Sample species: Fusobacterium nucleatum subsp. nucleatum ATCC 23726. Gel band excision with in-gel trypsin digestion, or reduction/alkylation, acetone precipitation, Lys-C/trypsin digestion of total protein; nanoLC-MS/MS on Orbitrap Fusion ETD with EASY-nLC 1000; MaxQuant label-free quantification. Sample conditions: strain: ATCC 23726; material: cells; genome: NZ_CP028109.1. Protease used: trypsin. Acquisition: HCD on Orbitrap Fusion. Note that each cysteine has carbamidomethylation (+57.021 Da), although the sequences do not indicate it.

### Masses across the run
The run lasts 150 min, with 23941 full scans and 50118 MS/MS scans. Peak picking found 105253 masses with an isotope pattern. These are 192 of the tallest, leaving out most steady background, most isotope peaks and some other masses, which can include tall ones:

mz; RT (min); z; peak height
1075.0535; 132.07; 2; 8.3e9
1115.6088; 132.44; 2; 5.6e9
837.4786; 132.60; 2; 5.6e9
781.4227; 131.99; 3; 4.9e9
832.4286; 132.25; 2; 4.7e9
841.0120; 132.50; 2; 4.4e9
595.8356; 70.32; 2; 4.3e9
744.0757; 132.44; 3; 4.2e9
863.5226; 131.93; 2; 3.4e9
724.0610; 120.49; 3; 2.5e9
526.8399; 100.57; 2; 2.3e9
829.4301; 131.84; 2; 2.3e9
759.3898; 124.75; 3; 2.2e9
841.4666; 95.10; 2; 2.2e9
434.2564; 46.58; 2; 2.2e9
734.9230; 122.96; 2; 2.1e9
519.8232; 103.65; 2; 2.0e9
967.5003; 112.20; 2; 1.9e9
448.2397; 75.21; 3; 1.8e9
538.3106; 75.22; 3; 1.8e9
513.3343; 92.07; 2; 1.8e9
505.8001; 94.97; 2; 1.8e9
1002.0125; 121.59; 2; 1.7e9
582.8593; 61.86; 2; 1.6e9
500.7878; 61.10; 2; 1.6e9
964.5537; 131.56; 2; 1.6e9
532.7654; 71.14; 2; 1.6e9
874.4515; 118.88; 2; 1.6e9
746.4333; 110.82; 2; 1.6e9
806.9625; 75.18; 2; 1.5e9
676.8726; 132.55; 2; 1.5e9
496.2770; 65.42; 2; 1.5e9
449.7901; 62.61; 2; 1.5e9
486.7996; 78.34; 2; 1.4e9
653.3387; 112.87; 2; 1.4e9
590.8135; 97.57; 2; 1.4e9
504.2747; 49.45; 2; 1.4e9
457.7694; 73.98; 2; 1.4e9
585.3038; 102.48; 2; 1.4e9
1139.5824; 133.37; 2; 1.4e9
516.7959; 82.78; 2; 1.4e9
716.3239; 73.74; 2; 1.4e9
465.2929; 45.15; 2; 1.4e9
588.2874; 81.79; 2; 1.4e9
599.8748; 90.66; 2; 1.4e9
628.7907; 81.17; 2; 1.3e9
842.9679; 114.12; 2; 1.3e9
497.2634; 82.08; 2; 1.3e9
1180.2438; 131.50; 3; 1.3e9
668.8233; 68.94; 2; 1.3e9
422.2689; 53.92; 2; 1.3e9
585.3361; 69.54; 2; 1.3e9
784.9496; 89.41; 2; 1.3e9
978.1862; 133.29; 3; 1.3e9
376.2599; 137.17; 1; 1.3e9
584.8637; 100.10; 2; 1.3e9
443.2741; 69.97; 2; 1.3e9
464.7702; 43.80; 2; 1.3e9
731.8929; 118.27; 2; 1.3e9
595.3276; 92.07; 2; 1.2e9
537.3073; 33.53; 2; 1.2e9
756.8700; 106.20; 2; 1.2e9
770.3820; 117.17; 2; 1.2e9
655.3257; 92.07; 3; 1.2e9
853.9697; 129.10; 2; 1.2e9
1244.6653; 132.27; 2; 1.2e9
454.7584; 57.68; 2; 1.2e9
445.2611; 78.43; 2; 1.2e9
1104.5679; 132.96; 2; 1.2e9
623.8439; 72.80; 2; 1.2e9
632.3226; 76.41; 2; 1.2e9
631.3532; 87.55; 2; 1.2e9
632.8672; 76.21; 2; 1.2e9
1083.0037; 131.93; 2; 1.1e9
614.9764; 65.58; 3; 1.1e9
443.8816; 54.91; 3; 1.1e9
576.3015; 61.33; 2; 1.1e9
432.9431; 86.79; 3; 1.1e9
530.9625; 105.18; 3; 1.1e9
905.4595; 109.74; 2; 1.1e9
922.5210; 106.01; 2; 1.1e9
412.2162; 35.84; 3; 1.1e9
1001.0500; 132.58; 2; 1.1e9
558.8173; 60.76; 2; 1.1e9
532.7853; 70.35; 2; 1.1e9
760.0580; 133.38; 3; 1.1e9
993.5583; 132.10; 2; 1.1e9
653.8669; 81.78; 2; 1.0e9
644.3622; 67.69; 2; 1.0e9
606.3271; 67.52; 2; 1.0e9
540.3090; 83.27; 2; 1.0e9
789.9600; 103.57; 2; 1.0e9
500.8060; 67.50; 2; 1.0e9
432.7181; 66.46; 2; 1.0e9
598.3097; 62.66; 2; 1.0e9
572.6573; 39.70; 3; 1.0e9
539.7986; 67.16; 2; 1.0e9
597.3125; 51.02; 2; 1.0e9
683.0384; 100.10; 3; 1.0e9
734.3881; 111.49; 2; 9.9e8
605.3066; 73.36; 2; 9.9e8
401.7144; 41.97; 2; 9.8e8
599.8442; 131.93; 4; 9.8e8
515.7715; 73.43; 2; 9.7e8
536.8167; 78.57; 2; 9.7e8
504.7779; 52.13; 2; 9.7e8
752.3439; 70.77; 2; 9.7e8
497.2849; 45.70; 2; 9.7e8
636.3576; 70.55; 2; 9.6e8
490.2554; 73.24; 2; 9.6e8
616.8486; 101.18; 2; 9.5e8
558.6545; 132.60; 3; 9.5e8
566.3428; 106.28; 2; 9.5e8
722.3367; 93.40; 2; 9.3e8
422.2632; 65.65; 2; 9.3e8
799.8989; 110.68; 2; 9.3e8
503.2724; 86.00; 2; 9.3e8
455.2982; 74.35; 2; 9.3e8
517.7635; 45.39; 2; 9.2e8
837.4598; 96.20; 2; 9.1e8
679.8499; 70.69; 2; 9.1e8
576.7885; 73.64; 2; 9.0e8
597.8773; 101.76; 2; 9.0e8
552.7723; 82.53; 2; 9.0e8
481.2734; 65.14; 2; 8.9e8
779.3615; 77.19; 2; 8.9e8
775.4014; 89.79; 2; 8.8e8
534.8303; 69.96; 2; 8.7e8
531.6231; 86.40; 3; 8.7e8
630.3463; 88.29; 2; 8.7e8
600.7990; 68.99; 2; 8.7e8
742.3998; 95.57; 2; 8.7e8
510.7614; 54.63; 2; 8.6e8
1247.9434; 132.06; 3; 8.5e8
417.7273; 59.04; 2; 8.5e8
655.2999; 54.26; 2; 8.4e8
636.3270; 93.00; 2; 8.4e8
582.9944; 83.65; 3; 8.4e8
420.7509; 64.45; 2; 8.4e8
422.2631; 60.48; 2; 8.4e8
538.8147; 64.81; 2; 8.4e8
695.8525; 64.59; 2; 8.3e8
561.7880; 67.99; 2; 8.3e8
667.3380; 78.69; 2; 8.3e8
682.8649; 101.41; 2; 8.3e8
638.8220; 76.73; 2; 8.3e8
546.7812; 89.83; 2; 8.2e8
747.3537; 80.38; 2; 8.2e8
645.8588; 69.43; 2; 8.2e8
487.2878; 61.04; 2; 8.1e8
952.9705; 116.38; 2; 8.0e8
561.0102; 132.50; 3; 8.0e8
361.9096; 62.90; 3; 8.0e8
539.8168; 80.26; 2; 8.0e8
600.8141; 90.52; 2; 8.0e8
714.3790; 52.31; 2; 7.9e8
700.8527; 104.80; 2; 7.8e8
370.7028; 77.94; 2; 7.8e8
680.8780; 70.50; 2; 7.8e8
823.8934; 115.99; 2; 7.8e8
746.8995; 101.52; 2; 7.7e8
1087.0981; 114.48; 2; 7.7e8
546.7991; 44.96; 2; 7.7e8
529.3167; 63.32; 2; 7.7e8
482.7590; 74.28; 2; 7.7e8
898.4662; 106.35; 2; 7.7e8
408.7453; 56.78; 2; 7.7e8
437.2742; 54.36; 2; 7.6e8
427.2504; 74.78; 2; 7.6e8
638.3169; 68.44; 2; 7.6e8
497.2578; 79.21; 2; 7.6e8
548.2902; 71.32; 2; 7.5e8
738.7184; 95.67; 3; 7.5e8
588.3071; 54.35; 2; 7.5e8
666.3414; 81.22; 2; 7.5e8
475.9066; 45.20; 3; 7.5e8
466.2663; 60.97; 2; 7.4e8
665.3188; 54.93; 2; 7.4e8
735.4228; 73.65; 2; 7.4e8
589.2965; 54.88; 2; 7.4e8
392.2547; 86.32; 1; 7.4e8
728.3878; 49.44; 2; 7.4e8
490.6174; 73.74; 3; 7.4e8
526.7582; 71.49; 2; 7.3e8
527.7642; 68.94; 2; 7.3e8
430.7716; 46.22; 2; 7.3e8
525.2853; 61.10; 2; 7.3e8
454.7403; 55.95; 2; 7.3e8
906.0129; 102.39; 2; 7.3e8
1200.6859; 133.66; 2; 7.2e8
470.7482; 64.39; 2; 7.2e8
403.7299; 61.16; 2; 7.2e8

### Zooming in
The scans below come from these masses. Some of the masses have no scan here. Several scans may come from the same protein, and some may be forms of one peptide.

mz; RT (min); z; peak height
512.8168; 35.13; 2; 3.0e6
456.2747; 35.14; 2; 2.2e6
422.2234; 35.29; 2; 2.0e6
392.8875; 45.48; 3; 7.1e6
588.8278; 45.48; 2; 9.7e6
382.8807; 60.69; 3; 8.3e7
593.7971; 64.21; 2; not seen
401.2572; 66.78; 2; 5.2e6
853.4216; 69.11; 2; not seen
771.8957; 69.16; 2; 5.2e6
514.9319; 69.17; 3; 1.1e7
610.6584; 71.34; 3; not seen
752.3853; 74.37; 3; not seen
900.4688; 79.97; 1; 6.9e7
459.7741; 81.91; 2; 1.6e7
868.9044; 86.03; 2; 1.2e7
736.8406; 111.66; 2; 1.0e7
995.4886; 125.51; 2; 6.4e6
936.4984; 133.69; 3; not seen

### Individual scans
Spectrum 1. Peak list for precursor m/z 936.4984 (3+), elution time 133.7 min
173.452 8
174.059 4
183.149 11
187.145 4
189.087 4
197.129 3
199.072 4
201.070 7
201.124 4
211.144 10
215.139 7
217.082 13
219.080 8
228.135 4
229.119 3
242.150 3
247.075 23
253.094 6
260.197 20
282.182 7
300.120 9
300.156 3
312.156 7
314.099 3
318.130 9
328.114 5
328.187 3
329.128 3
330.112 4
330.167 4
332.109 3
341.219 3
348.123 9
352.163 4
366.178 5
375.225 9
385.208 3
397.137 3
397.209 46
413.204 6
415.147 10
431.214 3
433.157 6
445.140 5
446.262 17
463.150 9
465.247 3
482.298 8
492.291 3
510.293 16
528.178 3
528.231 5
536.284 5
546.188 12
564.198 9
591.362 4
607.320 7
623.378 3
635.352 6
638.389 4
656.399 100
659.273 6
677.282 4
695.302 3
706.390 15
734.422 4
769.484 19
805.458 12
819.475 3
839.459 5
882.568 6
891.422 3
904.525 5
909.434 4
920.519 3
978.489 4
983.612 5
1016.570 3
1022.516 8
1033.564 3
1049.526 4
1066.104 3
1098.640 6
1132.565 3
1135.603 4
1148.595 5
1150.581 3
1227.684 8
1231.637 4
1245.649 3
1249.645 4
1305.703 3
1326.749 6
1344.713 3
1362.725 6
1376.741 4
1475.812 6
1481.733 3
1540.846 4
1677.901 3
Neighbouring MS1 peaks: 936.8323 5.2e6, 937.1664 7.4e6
Peak assignments:
mz,ion
183.149,internal IP-CO
187.145,internal TI-CO
189.087,internal DT-CO
197.129,internal TI-H2O
199.072,internal DT-H2O
201.124,internal VE-CO
211.144,internal IP
215.139,internal TI
217.082,internal DT
219.080,a2
228.135,internal VAG
229.119,internal VE
242.150,internal AGL
247.075,b2
253.094,internal HD
260.197,y2
282.182,internal PIA
300.120,internal TDT-H2O
300.156,internal IAD
312.156,internal DTI-H2O
314.099,internal DTD-H2O
318.130,internal TDT
328.187,internal VVE
330.112,b3-H2O
330.167,internal DTI
332.109,internal DTD
341.219,internal IVAG
348.123,b3
352.163,internal HDV
366.178,internal LHD
375.225,y3
397.209,internal PIAD
431.214,internal TDTI
433.157,internal DTDT
445.140,b4-H2O
446.262,y4
463.150,b4
465.247,internal LHDV
510.293,internal PIADI
546.188,b5-H2O
564.198,b5
638.389,y6-H2O
656.399,y6
659.273,b6-H2O
677.282,b6
769.484,y7
839.459,y15++
882.568,y8
983.612,y9
1016.570,y19++
1066.104,y20++
1098.640,y10
1227.684,y11
1326.749,y12
1481.733,b14
1540.846,y14
1677.901,y15
Proposed peptide: MDTDTIVAGLLHDVVEDTLIPIADIK
ID confidence: 0.99
Source protein: RelA/SpoT family protein (relA, D5RBD6)

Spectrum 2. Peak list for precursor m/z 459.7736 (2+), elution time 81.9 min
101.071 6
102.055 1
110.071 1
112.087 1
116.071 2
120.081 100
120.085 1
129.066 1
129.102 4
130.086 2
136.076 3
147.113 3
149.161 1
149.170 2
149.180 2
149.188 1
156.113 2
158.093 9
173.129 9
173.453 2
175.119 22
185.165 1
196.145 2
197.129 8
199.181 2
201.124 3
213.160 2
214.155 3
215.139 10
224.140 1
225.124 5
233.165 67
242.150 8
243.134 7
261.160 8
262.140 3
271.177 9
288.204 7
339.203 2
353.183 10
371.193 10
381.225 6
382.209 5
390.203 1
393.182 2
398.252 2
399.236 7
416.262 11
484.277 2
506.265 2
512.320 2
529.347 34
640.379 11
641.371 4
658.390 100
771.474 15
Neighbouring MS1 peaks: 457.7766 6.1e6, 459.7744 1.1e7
Peak assignments:
mz,ion
101.071,Q immonium
102.055,E immonium
112.087,R-NH3 immonium
120.081,F immonium
158.093,y1-NH3
175.119,y1
214.155,internal IQ-CO
215.139,internal IE-CO
225.124,internal IE-H2O
233.165,a2
242.150,internal IQ
243.134,internal IE
261.160,b2
271.177,y2-NH3
288.204,y2
353.183,internal EIQ-H2O
371.193,internal EIQ
390.203,b3
398.252,y3-H2O
399.236,y3-NH3
416.262,y3
484.277,internal IEIQ
512.320,y4-NH3
529.347,y4
640.379,y5-H2O
658.390,y5
771.474,y6
Proposed peptide: FIEIQIR
ID confidence: 0.99
Source protein: RelA/SpoT family protein (relA, D5RBD6)

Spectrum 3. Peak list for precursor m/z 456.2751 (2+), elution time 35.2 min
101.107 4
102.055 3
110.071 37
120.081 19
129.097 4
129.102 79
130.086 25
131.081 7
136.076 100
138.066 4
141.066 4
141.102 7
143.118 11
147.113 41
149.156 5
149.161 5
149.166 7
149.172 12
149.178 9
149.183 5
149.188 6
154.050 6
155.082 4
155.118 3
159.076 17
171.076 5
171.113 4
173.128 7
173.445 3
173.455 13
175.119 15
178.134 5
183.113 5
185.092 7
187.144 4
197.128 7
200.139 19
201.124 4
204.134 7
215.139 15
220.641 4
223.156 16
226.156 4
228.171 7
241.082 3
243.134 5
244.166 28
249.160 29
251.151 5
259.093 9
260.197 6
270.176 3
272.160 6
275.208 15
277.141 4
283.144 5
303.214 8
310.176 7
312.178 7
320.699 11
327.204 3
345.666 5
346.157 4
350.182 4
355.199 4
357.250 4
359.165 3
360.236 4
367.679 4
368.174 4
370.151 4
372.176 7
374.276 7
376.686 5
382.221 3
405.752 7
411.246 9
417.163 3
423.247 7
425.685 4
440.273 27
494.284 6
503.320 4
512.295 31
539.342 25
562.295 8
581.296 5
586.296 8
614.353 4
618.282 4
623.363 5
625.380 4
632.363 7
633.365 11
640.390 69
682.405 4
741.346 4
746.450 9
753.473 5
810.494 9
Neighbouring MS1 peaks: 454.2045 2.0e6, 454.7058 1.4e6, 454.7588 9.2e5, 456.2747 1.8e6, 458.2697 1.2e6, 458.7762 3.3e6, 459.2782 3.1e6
Peak assignments:
mz,ion
101.107,K immonium
110.071,H immonium
129.102,y1-H2O
130.086,y1-NH3
131.081,a2
141.066,b2-H2O
147.113,y1
159.076,b2
244.166,a3
270.176,y4++
272.160,b3
303.214,y2
320.699,y5++
355.199,b4-H2O
405.752,y7++
423.247,y3-NH3
440.273,y3
494.284,internal TVHR
539.342,y4
623.363,y5-NH3
640.390,y5
753.473,y6
810.494,y7
Proposed peptide: TGITVHRK
ID confidence: 0.99
Source protein: RelA/SpoT family protein (relA, D5RBD6)

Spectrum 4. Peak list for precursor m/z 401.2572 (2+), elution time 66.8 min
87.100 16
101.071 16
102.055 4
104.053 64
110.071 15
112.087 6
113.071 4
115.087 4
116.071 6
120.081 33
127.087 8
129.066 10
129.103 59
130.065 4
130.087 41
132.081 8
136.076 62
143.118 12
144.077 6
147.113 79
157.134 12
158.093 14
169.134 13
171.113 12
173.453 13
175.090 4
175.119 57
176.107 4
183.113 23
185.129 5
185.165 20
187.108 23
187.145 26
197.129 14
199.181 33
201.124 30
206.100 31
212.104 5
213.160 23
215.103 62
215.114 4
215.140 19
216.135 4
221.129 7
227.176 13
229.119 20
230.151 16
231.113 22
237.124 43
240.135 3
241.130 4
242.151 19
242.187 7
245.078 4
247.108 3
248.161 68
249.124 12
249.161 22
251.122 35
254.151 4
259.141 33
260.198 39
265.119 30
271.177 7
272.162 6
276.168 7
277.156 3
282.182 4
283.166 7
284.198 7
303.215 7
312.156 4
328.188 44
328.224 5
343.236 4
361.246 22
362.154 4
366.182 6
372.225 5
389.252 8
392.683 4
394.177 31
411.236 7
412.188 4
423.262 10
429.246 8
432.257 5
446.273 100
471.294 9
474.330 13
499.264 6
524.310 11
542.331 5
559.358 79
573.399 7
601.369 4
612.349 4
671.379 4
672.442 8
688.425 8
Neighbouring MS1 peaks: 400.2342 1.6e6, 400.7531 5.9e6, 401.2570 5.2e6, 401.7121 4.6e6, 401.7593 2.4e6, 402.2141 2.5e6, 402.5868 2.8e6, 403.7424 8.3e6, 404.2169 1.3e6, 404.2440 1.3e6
Peak assignments:
mz,ion
129.103,y1-H2O
130.087,y1-NH3
147.113,y1
201.124,a2
229.119,b2
230.151,y2-H2O
248.161,y2
328.188,b3
328.224,internal LIT
343.236,y3-H2O
361.246,y3
423.262,b4-H2O
474.330,y4
573.399,y5
688.425,y6
Proposed peptide: LDVLITK
ID confidence: 0.99
Source protein: RelA/SpoT family protein (relA, D5RBD6)
Further peaks fit a co-eluting peptide: GAILGLTR/2 at m/z 400.75, with b2 129.066, y1 175.119, b3 242.151, y2 276.168, y3 389.252, y4 446.273, y5 559.358, y6 672.442

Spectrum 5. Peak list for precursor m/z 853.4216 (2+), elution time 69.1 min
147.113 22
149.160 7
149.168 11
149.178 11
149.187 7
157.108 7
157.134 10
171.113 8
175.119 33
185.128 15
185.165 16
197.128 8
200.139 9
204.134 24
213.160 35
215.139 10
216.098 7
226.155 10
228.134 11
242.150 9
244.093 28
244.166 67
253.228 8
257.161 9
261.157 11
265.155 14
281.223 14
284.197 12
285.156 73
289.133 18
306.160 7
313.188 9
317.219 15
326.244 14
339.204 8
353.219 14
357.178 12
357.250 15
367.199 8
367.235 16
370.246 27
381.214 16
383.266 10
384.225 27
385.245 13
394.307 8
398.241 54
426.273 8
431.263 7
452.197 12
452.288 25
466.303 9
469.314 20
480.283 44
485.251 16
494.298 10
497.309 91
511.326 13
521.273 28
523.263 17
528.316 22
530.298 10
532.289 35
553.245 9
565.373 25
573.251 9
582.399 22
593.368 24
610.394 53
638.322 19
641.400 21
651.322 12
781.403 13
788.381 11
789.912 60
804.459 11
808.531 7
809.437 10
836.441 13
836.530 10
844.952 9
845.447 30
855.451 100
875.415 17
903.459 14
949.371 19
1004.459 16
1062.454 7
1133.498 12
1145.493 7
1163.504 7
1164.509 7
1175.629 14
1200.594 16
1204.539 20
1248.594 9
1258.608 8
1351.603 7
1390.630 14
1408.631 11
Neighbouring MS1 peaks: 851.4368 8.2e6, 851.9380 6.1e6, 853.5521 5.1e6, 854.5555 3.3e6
Peak assignments:
mz,ion
157.108,y1-H2O
157.134,a2
175.119,y1
185.128,b2
523.263,y4
651.322,y5
788.381,y6
875.415,y7
1004.459,y8
1133.498,y9
1204.539,y10
1351.603,y11
1390.630,y12-H2O
1408.631,y12
Proposed peptide: LALGFAEESHQGQYR
ID confidence: 0.90
Source protein: RelA/SpoT family protein (relA, D5RBD6)

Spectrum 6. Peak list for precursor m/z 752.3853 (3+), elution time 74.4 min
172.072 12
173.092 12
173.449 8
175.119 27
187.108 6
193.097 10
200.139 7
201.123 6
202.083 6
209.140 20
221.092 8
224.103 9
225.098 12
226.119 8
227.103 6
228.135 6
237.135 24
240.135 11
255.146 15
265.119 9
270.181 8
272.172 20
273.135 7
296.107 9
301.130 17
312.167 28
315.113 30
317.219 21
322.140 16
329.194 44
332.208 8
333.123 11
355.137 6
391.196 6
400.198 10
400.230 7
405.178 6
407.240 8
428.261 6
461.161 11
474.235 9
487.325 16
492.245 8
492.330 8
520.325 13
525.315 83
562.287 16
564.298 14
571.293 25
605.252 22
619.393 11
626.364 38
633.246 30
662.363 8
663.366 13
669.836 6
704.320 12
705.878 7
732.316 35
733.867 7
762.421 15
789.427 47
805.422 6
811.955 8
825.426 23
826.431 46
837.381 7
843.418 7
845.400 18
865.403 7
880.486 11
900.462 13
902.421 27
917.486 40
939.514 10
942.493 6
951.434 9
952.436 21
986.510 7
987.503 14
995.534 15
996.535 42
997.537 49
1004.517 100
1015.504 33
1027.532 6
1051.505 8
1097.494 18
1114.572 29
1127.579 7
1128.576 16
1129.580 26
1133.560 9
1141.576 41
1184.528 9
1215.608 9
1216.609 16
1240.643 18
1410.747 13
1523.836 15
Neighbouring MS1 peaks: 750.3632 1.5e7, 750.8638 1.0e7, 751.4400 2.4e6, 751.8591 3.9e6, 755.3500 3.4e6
Peak assignments:
mz,ion
173.092,b2
175.119,y1
209.140,internal HV-CO
225.098,internal HS
237.135,internal HV
265.119,internal YT
270.181,internal VLG
273.135,internal YH-CO
301.130,internal YH
312.167,y3-NH3
315.113,b3-H2O
329.194,y3
333.123,b3
400.198,internal YHV
407.240,internal HVLG
428.261,y4
461.161,internal CYH
525.315,y5
562.287,y10-H2O++
571.293,y10++
605.252,a5
626.364,y6
633.246,b5
669.836,b12++
704.320,a6
705.878,y13++
732.316,b6
733.867,b13++
762.421,y14++
789.427,y7
811.955,y15++
845.400,b7
880.486,y16++
900.462,y8-NH3
902.421,b8
917.486,y8
986.510,y9-H2O
987.503,a9
1004.517,y9
1015.504,b9
1114.572,b10
1141.576,y10
1240.643,y11
1410.747,y13
1523.836,y14
Proposed peptide: ATCYHVLGIVHSQYTPVPGR
ID confidence: 0.99
Source protein: RelA/SpoT family protein (relA, D5RBD6)

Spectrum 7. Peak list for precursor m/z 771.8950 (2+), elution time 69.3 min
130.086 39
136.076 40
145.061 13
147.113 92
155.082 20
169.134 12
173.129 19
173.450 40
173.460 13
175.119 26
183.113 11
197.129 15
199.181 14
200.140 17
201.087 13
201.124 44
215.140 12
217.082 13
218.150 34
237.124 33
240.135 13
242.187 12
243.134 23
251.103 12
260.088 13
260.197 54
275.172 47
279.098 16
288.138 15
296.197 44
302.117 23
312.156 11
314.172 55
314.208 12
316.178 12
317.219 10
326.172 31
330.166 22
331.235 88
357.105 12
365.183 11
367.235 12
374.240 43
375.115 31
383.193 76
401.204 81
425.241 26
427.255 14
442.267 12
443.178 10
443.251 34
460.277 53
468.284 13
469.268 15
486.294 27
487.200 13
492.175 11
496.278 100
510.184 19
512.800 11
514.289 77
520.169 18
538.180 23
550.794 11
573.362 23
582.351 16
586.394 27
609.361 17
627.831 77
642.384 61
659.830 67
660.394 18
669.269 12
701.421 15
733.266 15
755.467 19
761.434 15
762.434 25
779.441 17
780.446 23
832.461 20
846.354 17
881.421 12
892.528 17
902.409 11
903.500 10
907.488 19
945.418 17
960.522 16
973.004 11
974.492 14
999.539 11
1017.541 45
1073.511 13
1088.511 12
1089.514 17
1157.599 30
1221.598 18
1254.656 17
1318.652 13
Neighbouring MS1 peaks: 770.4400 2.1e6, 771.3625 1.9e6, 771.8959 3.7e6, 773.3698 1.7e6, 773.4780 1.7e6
Peak assignments:
mz,ion
130.086,y1-NH3
136.076,Y immonium
145.061,b2
147.113,y1
200.140,y2-H2O
201.124,y2-NH3
218.150,y2
260.088,b3
317.219,y3
357.105,b4-H2O
375.115,b4
510.184,a5
520.169,b5-H2O
538.180,b5
642.384,y6
761.434,y7-H2O
779.441,y7
892.528,y8
Proposed peptide: SGDDYIIHPVEVAK
ID confidence: 0.99
Source protein: RelA/SpoT family protein (relA, D5RBD6)

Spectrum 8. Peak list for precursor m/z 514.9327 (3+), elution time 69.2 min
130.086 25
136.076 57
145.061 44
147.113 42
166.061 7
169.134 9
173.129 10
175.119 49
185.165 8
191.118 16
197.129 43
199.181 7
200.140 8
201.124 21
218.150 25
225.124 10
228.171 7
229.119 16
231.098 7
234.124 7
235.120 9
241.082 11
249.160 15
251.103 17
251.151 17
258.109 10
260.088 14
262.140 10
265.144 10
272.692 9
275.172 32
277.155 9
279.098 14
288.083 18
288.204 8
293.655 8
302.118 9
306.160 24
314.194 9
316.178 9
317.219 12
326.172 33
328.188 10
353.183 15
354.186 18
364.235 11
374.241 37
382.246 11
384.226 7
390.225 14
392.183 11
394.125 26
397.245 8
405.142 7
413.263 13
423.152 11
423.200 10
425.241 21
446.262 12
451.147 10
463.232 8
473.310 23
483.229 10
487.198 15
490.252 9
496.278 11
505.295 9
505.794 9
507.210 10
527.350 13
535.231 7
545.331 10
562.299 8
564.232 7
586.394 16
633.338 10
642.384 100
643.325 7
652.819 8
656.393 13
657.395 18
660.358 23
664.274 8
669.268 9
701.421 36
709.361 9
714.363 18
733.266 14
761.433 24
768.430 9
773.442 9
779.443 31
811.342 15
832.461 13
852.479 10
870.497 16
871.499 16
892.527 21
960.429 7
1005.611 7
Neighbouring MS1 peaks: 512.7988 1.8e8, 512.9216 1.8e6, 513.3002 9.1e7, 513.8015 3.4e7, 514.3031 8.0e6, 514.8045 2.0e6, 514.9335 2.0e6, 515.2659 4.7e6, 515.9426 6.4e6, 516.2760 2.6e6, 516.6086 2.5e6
Same neutral mass as scan 7, in a different charge state and at about the same time. Recurring here: that scan's b2, b3, y1, y2, y3, y6, y7 and y8.
Peak assignments:
mz,ion
130.086,y1-NH3
136.076,Y immonium
145.061,b2
147.113,y1
200.140,y2-H2O
201.124,y2-NH3
218.150,y2
260.088,b3
288.083,internal GDD
317.219,y3
326.172,internal PVE
328.188,internal VEV
364.235,internal IIH
390.225,y7++
392.183,internal DYI
394.125,internal DDY
425.241,internal PVEV
446.262,y4
451.147,internal GDDY
463.232,internal HPVE
496.278,internal PVEVA
507.210,internal DDYI
545.331,y5
642.384,y6
761.433,y7-H2O
779.443,y7
892.527,y8
1005.611,y9
Proposed peptide: SGDDYIIHPVEVAK
ID confidence: 0.98
Source protein: RelA/SpoT family protein (relA, D5RBD6)

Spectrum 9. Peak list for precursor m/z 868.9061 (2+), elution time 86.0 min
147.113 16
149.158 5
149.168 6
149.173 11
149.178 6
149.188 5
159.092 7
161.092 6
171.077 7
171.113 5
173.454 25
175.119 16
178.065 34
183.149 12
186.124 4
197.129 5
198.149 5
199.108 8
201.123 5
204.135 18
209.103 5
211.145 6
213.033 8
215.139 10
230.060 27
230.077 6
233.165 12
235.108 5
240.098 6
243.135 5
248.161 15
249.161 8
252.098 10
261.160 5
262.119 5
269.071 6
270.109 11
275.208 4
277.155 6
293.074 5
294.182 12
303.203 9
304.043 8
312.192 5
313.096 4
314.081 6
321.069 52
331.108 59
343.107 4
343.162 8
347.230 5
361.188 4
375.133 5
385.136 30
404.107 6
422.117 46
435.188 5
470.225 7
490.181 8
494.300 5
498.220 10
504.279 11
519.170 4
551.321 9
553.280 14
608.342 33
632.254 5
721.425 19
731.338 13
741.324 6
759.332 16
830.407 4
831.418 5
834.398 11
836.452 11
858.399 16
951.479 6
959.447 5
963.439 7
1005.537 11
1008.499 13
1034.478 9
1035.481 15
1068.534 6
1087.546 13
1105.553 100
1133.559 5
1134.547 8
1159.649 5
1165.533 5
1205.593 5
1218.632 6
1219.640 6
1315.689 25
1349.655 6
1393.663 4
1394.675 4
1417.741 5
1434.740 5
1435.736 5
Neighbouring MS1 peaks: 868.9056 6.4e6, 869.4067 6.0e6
Peak assignments:
mz,ion
147.113,y1
248.161,y2
262.119,internal GGF
270.109,internal PGD
293.074,a2
294.182,internal TPL-H2O
312.192,internal TPL
321.069,b2
343.162,internal DIGG
347.230,y3
361.188,internal GGFV
385.136,internal PGDD
404.107,b3-H2O
422.117,b3
494.300,y4
498.220,internal PGDDI
519.170,b4
551.321,y5
553.280,y11++
608.342,y6
632.254,b5
721.425,y7
836.452,y8
951.479,y9
1008.499,y10
1087.546,y11-H2O
1105.553,y11
1218.632,y12
1219.640,y12 isotope
1315.689,y13
Proposed peptide: CCTPLPGDDIGGFVTK
ID confidence: 0.99
Source protein: RelA/SpoT family protein (relA, D5RBD6)

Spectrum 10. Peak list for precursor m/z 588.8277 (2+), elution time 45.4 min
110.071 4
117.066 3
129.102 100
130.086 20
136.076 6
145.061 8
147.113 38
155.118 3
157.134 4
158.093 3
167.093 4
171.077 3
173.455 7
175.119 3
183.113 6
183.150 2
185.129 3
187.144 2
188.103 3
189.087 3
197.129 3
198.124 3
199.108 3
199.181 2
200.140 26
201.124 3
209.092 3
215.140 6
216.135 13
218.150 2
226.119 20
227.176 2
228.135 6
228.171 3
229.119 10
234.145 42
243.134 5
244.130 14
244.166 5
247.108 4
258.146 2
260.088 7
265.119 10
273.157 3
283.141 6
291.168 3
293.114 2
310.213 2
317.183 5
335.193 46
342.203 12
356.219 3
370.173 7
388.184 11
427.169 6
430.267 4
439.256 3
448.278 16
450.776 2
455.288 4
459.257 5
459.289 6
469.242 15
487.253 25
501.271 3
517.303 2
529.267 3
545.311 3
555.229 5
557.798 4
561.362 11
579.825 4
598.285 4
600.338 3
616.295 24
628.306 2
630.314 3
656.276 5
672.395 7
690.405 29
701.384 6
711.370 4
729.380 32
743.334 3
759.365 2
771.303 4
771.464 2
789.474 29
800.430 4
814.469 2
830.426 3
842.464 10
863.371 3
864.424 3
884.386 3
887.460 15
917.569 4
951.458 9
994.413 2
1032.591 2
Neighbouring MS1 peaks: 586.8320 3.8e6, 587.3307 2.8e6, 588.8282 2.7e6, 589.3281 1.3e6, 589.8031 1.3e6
Peak assignments:
mz,ion
117.066,a2
129.102,y1-H2O
130.086,y1-NH3
145.061,b2
147.113,y1
171.077,internal TS-H2O
187.144,internal IT-CO
189.087,internal TS
197.129,internal IT-H2O
199.181,internal II-CO
201.124,internal VE-CO
215.140,internal IT
216.135,y2-H2O
227.176,internal II
228.171,internal KV
229.119,internal VE
234.145,y2
243.134,internal EI
244.130,b5++
260.088,b3
317.183,y3-H2O
335.193,y3
342.203,internal VEI
356.219,internal EII
370.173,b4-H2O
388.184,b4
430.267,y4-H2O
448.278,y4
450.776,y8-NH3++
455.288,internal VEII
459.257,a5
459.289,y8++
469.242,b5-H2O
487.253,b5
545.311,y10++
561.362,y5
579.825,parent-H2O++
598.285,b6-H2O
616.295,b6
672.395,y6-H2O
690.405,y6
701.384,a7
711.370,b7-H2O
729.380,b7
771.464,y7-H2O
789.474,y7
814.469,a8
842.464,b8
917.569,y8
1032.591,y9
Proposed peptide: SGDKVEIITSK
ID confidence: 0.99
Source protein: RelA/SpoT family protein (relA, D5RBD6)

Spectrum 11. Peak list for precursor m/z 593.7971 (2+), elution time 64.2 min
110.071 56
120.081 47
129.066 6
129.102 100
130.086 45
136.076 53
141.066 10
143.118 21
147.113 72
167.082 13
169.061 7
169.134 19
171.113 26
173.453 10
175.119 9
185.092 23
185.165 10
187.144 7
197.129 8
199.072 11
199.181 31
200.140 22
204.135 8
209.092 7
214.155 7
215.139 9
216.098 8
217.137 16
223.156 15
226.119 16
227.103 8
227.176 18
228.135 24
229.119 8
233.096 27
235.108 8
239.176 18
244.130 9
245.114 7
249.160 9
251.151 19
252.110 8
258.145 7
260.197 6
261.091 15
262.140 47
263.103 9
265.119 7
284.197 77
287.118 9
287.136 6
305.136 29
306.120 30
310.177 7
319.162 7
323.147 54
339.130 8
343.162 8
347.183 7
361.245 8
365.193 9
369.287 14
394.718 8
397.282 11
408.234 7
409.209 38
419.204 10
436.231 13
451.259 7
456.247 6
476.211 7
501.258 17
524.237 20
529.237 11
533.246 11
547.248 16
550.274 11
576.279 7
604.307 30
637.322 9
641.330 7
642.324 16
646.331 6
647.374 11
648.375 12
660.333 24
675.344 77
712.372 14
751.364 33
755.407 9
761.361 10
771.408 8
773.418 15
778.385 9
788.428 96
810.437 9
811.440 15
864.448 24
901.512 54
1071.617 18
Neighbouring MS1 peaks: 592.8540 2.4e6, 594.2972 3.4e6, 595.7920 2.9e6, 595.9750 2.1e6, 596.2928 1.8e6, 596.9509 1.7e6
Peak assignments:
mz,ion
110.071,H immonium
120.081,F immonium
129.102,y1-H2O
130.086,y1-NH3
147.113,y1
169.061,b2-NH3
244.130,y2-H2O
245.114,y2-NH3
262.140,y2
305.136,b3-H2O
306.120,b3-NH3
319.162,y5++
323.147,b3
343.162,internal NLD
365.193,internal NHL
408.234,a4
409.209,y3
419.204,b4-NH3
436.231,b4
456.247,internal LNLD
501.258,y8++
524.237,y4
533.246,b5-NH3
550.274,b5
637.322,y5
646.331,b6-NH3
751.364,y6
761.361,b7-NH3
778.385,b7
864.448,y7
Proposed peptide: ANHLNLDFDK
ID confidence: 0.99
Source protein: RelA/SpoT family protein (relA, D5RBD6)

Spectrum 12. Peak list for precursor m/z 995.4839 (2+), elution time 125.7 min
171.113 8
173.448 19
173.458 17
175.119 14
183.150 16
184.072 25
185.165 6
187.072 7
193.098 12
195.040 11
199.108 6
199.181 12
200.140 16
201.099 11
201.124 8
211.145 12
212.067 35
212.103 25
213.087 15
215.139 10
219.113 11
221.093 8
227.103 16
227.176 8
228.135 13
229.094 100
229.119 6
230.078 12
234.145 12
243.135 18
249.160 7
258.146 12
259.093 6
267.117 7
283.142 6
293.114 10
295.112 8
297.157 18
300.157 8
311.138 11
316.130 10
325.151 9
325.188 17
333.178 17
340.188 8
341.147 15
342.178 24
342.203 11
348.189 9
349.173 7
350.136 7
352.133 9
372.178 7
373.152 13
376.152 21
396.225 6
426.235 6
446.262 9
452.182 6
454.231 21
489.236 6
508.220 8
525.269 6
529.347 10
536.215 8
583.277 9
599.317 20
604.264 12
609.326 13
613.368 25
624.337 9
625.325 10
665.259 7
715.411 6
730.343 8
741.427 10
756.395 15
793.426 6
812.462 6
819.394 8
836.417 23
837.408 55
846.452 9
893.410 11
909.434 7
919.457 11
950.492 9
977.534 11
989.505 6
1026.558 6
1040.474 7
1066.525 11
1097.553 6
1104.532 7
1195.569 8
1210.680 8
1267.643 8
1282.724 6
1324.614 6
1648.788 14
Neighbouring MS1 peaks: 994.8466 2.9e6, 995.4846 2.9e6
Peak assignments:
mz,ion
201.099,a2
212.067,b2-NH3
229.094,b2
258.146,y2-H2O
300.157,internal IGE
325.151,b3-NH3
325.188,internal NIP
333.178,y3
342.178,b3
372.178,internal LEE
446.262,y4
454.231,internal PNLE
583.277,internal PNLEE
609.326,y5
730.343,internal PNLEEF
756.395,y6
919.457,y7
1066.525,y8
1195.569,y9
1324.614,y10
1648.788,y13
Proposed peptide: NNIPNLEEFYFYIGEK
ID confidence: 0.99
Source protein: RelA/SpoT family protein (relA, D5RBD6)

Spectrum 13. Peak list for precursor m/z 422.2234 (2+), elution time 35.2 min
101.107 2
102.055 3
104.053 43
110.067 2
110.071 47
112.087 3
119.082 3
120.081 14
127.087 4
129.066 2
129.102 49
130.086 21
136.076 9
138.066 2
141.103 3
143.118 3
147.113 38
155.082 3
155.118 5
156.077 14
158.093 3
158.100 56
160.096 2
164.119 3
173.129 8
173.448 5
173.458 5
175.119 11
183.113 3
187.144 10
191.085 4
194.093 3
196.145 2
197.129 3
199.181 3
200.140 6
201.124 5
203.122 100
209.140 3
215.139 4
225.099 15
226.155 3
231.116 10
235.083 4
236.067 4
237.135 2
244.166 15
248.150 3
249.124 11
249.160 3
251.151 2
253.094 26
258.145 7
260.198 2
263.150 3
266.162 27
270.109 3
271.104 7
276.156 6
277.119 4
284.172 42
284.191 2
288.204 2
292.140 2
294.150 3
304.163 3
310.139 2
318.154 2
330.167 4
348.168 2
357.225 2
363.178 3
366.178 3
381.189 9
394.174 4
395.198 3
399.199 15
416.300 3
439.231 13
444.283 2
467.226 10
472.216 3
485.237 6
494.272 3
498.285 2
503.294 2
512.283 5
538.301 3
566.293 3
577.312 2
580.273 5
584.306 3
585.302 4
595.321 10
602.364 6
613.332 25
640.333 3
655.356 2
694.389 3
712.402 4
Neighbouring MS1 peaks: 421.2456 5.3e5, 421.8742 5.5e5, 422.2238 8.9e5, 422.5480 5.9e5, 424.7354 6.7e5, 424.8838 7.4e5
Peak assignments:
mz,ion
101.107,K immonium
104.053,M immonium
110.071,H immonium
129.102,y1-H2O
130.086,y1-NH3
147.113,y1
173.129,internal VT-CO
183.113,internal VT-H2O
187.144,internal TI-CO
197.129,internal TI-H2O
201.124,internal VT
203.122,a2
215.139,internal TI
225.099,internal DH-CO
231.116,b2
253.094,internal DH
266.162,y2-H2O
284.172,y2
330.167,internal TID
366.178,internal IDH
381.189,y3-H2O
399.199,y3
467.226,internal TIDH
494.272,y4-H2O
512.283,y4
595.321,y5-H2O
613.332,y5
694.389,y6-H2O
712.402,y6
Proposed peptide: MVTIDHK
ID confidence: 0.99
Source protein: RelA/SpoT family protein (relA, D5RBD6)

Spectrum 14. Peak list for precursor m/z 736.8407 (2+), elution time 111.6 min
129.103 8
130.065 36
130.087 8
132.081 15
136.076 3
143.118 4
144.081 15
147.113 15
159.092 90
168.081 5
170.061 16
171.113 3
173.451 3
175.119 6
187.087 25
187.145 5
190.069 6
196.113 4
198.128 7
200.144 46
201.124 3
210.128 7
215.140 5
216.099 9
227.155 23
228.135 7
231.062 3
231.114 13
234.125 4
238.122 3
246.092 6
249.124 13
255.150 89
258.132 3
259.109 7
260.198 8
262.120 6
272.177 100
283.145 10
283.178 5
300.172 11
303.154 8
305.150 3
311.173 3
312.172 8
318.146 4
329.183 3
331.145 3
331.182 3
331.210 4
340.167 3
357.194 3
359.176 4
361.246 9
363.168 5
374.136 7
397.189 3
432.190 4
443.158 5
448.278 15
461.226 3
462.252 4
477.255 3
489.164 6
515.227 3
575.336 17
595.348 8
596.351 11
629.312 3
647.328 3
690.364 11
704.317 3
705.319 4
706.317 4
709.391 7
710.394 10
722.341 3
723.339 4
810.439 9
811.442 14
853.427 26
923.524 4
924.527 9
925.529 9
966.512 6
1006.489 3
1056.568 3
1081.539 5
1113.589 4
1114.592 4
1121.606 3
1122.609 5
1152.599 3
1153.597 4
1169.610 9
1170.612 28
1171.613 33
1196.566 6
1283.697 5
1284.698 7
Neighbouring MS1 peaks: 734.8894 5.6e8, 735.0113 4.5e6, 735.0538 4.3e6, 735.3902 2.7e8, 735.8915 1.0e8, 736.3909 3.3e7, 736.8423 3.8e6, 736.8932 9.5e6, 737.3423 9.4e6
Peak assignments:
mz,ion
136.076,Y immonium
175.119,y1
249.124,a2
259.109,b2-H2O
331.210,y3
374.136,b3-H2O
462.252,y4
489.164,b4-H2O
575.336,y5
690.364,y6
853.427,y7
966.512,y8
1081.539,y9
1196.566,y10
Proposed peptide: EFDDIYDLMGVR
ID confidence: 0.90
Source protein: RelA/SpoT family protein (relA, D5RBD6)

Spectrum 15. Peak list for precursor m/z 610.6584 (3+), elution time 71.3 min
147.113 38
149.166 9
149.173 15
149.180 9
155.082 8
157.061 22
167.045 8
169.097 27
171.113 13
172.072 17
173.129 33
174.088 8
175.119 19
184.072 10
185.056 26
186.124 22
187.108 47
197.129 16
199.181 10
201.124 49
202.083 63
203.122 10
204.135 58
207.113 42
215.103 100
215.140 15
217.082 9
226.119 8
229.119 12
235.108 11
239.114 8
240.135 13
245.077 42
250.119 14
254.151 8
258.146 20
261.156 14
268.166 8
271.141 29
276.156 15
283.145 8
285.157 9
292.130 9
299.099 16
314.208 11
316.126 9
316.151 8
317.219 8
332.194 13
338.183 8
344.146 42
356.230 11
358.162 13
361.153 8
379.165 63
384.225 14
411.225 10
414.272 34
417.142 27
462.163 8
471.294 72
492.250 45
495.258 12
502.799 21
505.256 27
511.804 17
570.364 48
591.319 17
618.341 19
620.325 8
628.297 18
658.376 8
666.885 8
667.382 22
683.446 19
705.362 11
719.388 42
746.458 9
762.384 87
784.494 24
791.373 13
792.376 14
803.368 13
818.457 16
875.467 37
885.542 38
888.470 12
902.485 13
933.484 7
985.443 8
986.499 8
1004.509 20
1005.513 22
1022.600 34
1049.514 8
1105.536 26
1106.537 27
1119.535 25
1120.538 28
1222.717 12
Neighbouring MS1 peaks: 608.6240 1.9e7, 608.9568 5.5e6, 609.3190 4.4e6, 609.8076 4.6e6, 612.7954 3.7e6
Peak assignments:
mz,ion
147.113,y1
174.088,a2
184.072,b2-H2O
185.056,b2-NH3
186.124,y2-H2O
187.108,y2-NH3
202.083,b2
204.135,y2
254.151,internal VGP
268.166,internal GPL
299.099,b3-NH3
314.208,internal TIV
316.126,b3
317.219,y3
338.183,internal SIH
414.272,y4
462.163,b4-NH3
471.294,y5
492.250,internal YQSI
502.799,y10-H2O++
511.804,y10++
570.364,y6
666.885,y13-H2O++
667.382,y13-NH3++
683.446,y7
784.494,y8
885.542,y9
1022.600,y10
1222.717,y12
Proposed peptide: SNNYQSIHTTIVGPLGK picked at isotope +1
ID confidence: 0.99
Source protein: RelA/SpoT family protein (relA, D5RBD6)

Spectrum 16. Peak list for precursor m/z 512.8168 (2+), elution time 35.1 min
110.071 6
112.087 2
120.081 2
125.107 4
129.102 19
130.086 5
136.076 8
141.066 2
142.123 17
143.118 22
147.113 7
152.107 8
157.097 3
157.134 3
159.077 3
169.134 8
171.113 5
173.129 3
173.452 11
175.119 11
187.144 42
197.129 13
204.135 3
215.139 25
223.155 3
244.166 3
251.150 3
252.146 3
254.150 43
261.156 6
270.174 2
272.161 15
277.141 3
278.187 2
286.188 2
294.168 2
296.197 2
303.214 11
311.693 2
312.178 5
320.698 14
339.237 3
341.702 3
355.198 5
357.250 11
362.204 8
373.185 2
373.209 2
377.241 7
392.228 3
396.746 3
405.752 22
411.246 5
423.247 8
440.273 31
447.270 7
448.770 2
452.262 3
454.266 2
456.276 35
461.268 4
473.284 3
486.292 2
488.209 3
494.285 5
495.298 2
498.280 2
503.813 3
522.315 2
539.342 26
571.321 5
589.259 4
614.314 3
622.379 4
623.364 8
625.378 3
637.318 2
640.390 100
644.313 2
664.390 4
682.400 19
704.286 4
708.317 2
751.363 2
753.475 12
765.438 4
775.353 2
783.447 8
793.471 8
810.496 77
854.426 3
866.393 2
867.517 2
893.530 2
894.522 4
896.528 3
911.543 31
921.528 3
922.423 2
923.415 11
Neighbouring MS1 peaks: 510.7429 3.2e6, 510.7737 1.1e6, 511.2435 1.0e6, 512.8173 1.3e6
Relative to scan 3, the neutral mass is about 113.08 Da heavier. The two peak together, so the shorter may have broken off the longer in the ion source. Shared peaks include scan 3's y3, y4, y4++, y5, y5++, y6, y7 and y7++. Shifted by that mass: scan 3's b2 to 272.161 (b3 here).
Peak assignments:
mz,ion
110.071,H immonium
112.087,R-NH3 immonium
129.102,y1-H2O
130.086,y1-NH3
141.066,internal TG-H2O
143.118,internal GI-CO
147.113,y1
159.077,internal TG
171.113,internal GI
187.144,a2
197.129,b2-H2O
215.139,b2
244.166,a3
254.150,b3-H2O
270.174,y4++
272.161,b3
286.188,y2-NH3
294.168,internal HR
303.214,y2
311.693,y5-H2O++
320.698,y5++
373.209,internal TGIT
377.241,y6++
396.746,y7-H2O++
405.752,y7++
423.247,y3-NH3
440.273,y3
447.270,y8-H2O++
456.276,y8++
486.292,b5
494.285,internal TVHR
503.813,parent-H2O++
522.315,y4-NH3
539.342,y4
622.379,y5-H2O
623.364,y5-NH3
640.390,y5
753.475,y6
793.471,y7-NH3
810.496,y7
893.530,y8-H2O
894.522,y8-NH3
911.543,y8
Proposed peptide: LTGITVHRK
ID confidence: 0.99
Source protein: RelA/SpoT family protein (relA, D5RBD6)

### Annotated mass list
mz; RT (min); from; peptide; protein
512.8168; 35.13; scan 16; LTGITVHRK; relA
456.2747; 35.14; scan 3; TGITVHRK; relA
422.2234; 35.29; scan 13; MVTIDHK; relA
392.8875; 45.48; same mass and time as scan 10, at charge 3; SGDKVEIITSK; relA
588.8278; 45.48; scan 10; SGDKVEIITSK; relA
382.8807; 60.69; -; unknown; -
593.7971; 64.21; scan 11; ANHLNLDFDK; relA
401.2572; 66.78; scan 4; LDVLITK; relA
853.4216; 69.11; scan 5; LALGFAEESHQGQYR; relA
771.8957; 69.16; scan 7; SGDDYIIHPVEVAK; relA
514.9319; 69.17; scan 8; SGDDYIIHPVEVAK; relA
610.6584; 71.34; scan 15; SNNYQSIHTTIVGPLGK picked at isotope +1; relA
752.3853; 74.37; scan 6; ATCYHVLGIVHSQYTPVPGR; relA
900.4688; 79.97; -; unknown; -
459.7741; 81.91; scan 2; FIEIQIR; relA
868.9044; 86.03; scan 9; CCTPLPGDDIGGFVTK; relA
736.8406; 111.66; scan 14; EFDDIYDLMGVR; relA
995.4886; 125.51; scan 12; NNIPNLEEFYFYIGEK; relA
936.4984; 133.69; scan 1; MDTDTIVAGLLHDVVEDTLIPIADIK; relA

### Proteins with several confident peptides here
- Scans 1, 2, 3, 4, 5, 6, 7, 8, 9, 10, 11, 12, 13, 14, 15 and 16: 15 peptides of RelA/SpoT family protein (relA, D5RBD6). These scans cover residues 14-23, 26-40, 42-55, 62-87, 252-263, 270-289, 299-322, 427-433, 436-446, 515-530, 534-540 and 591-615 of its 725 residues.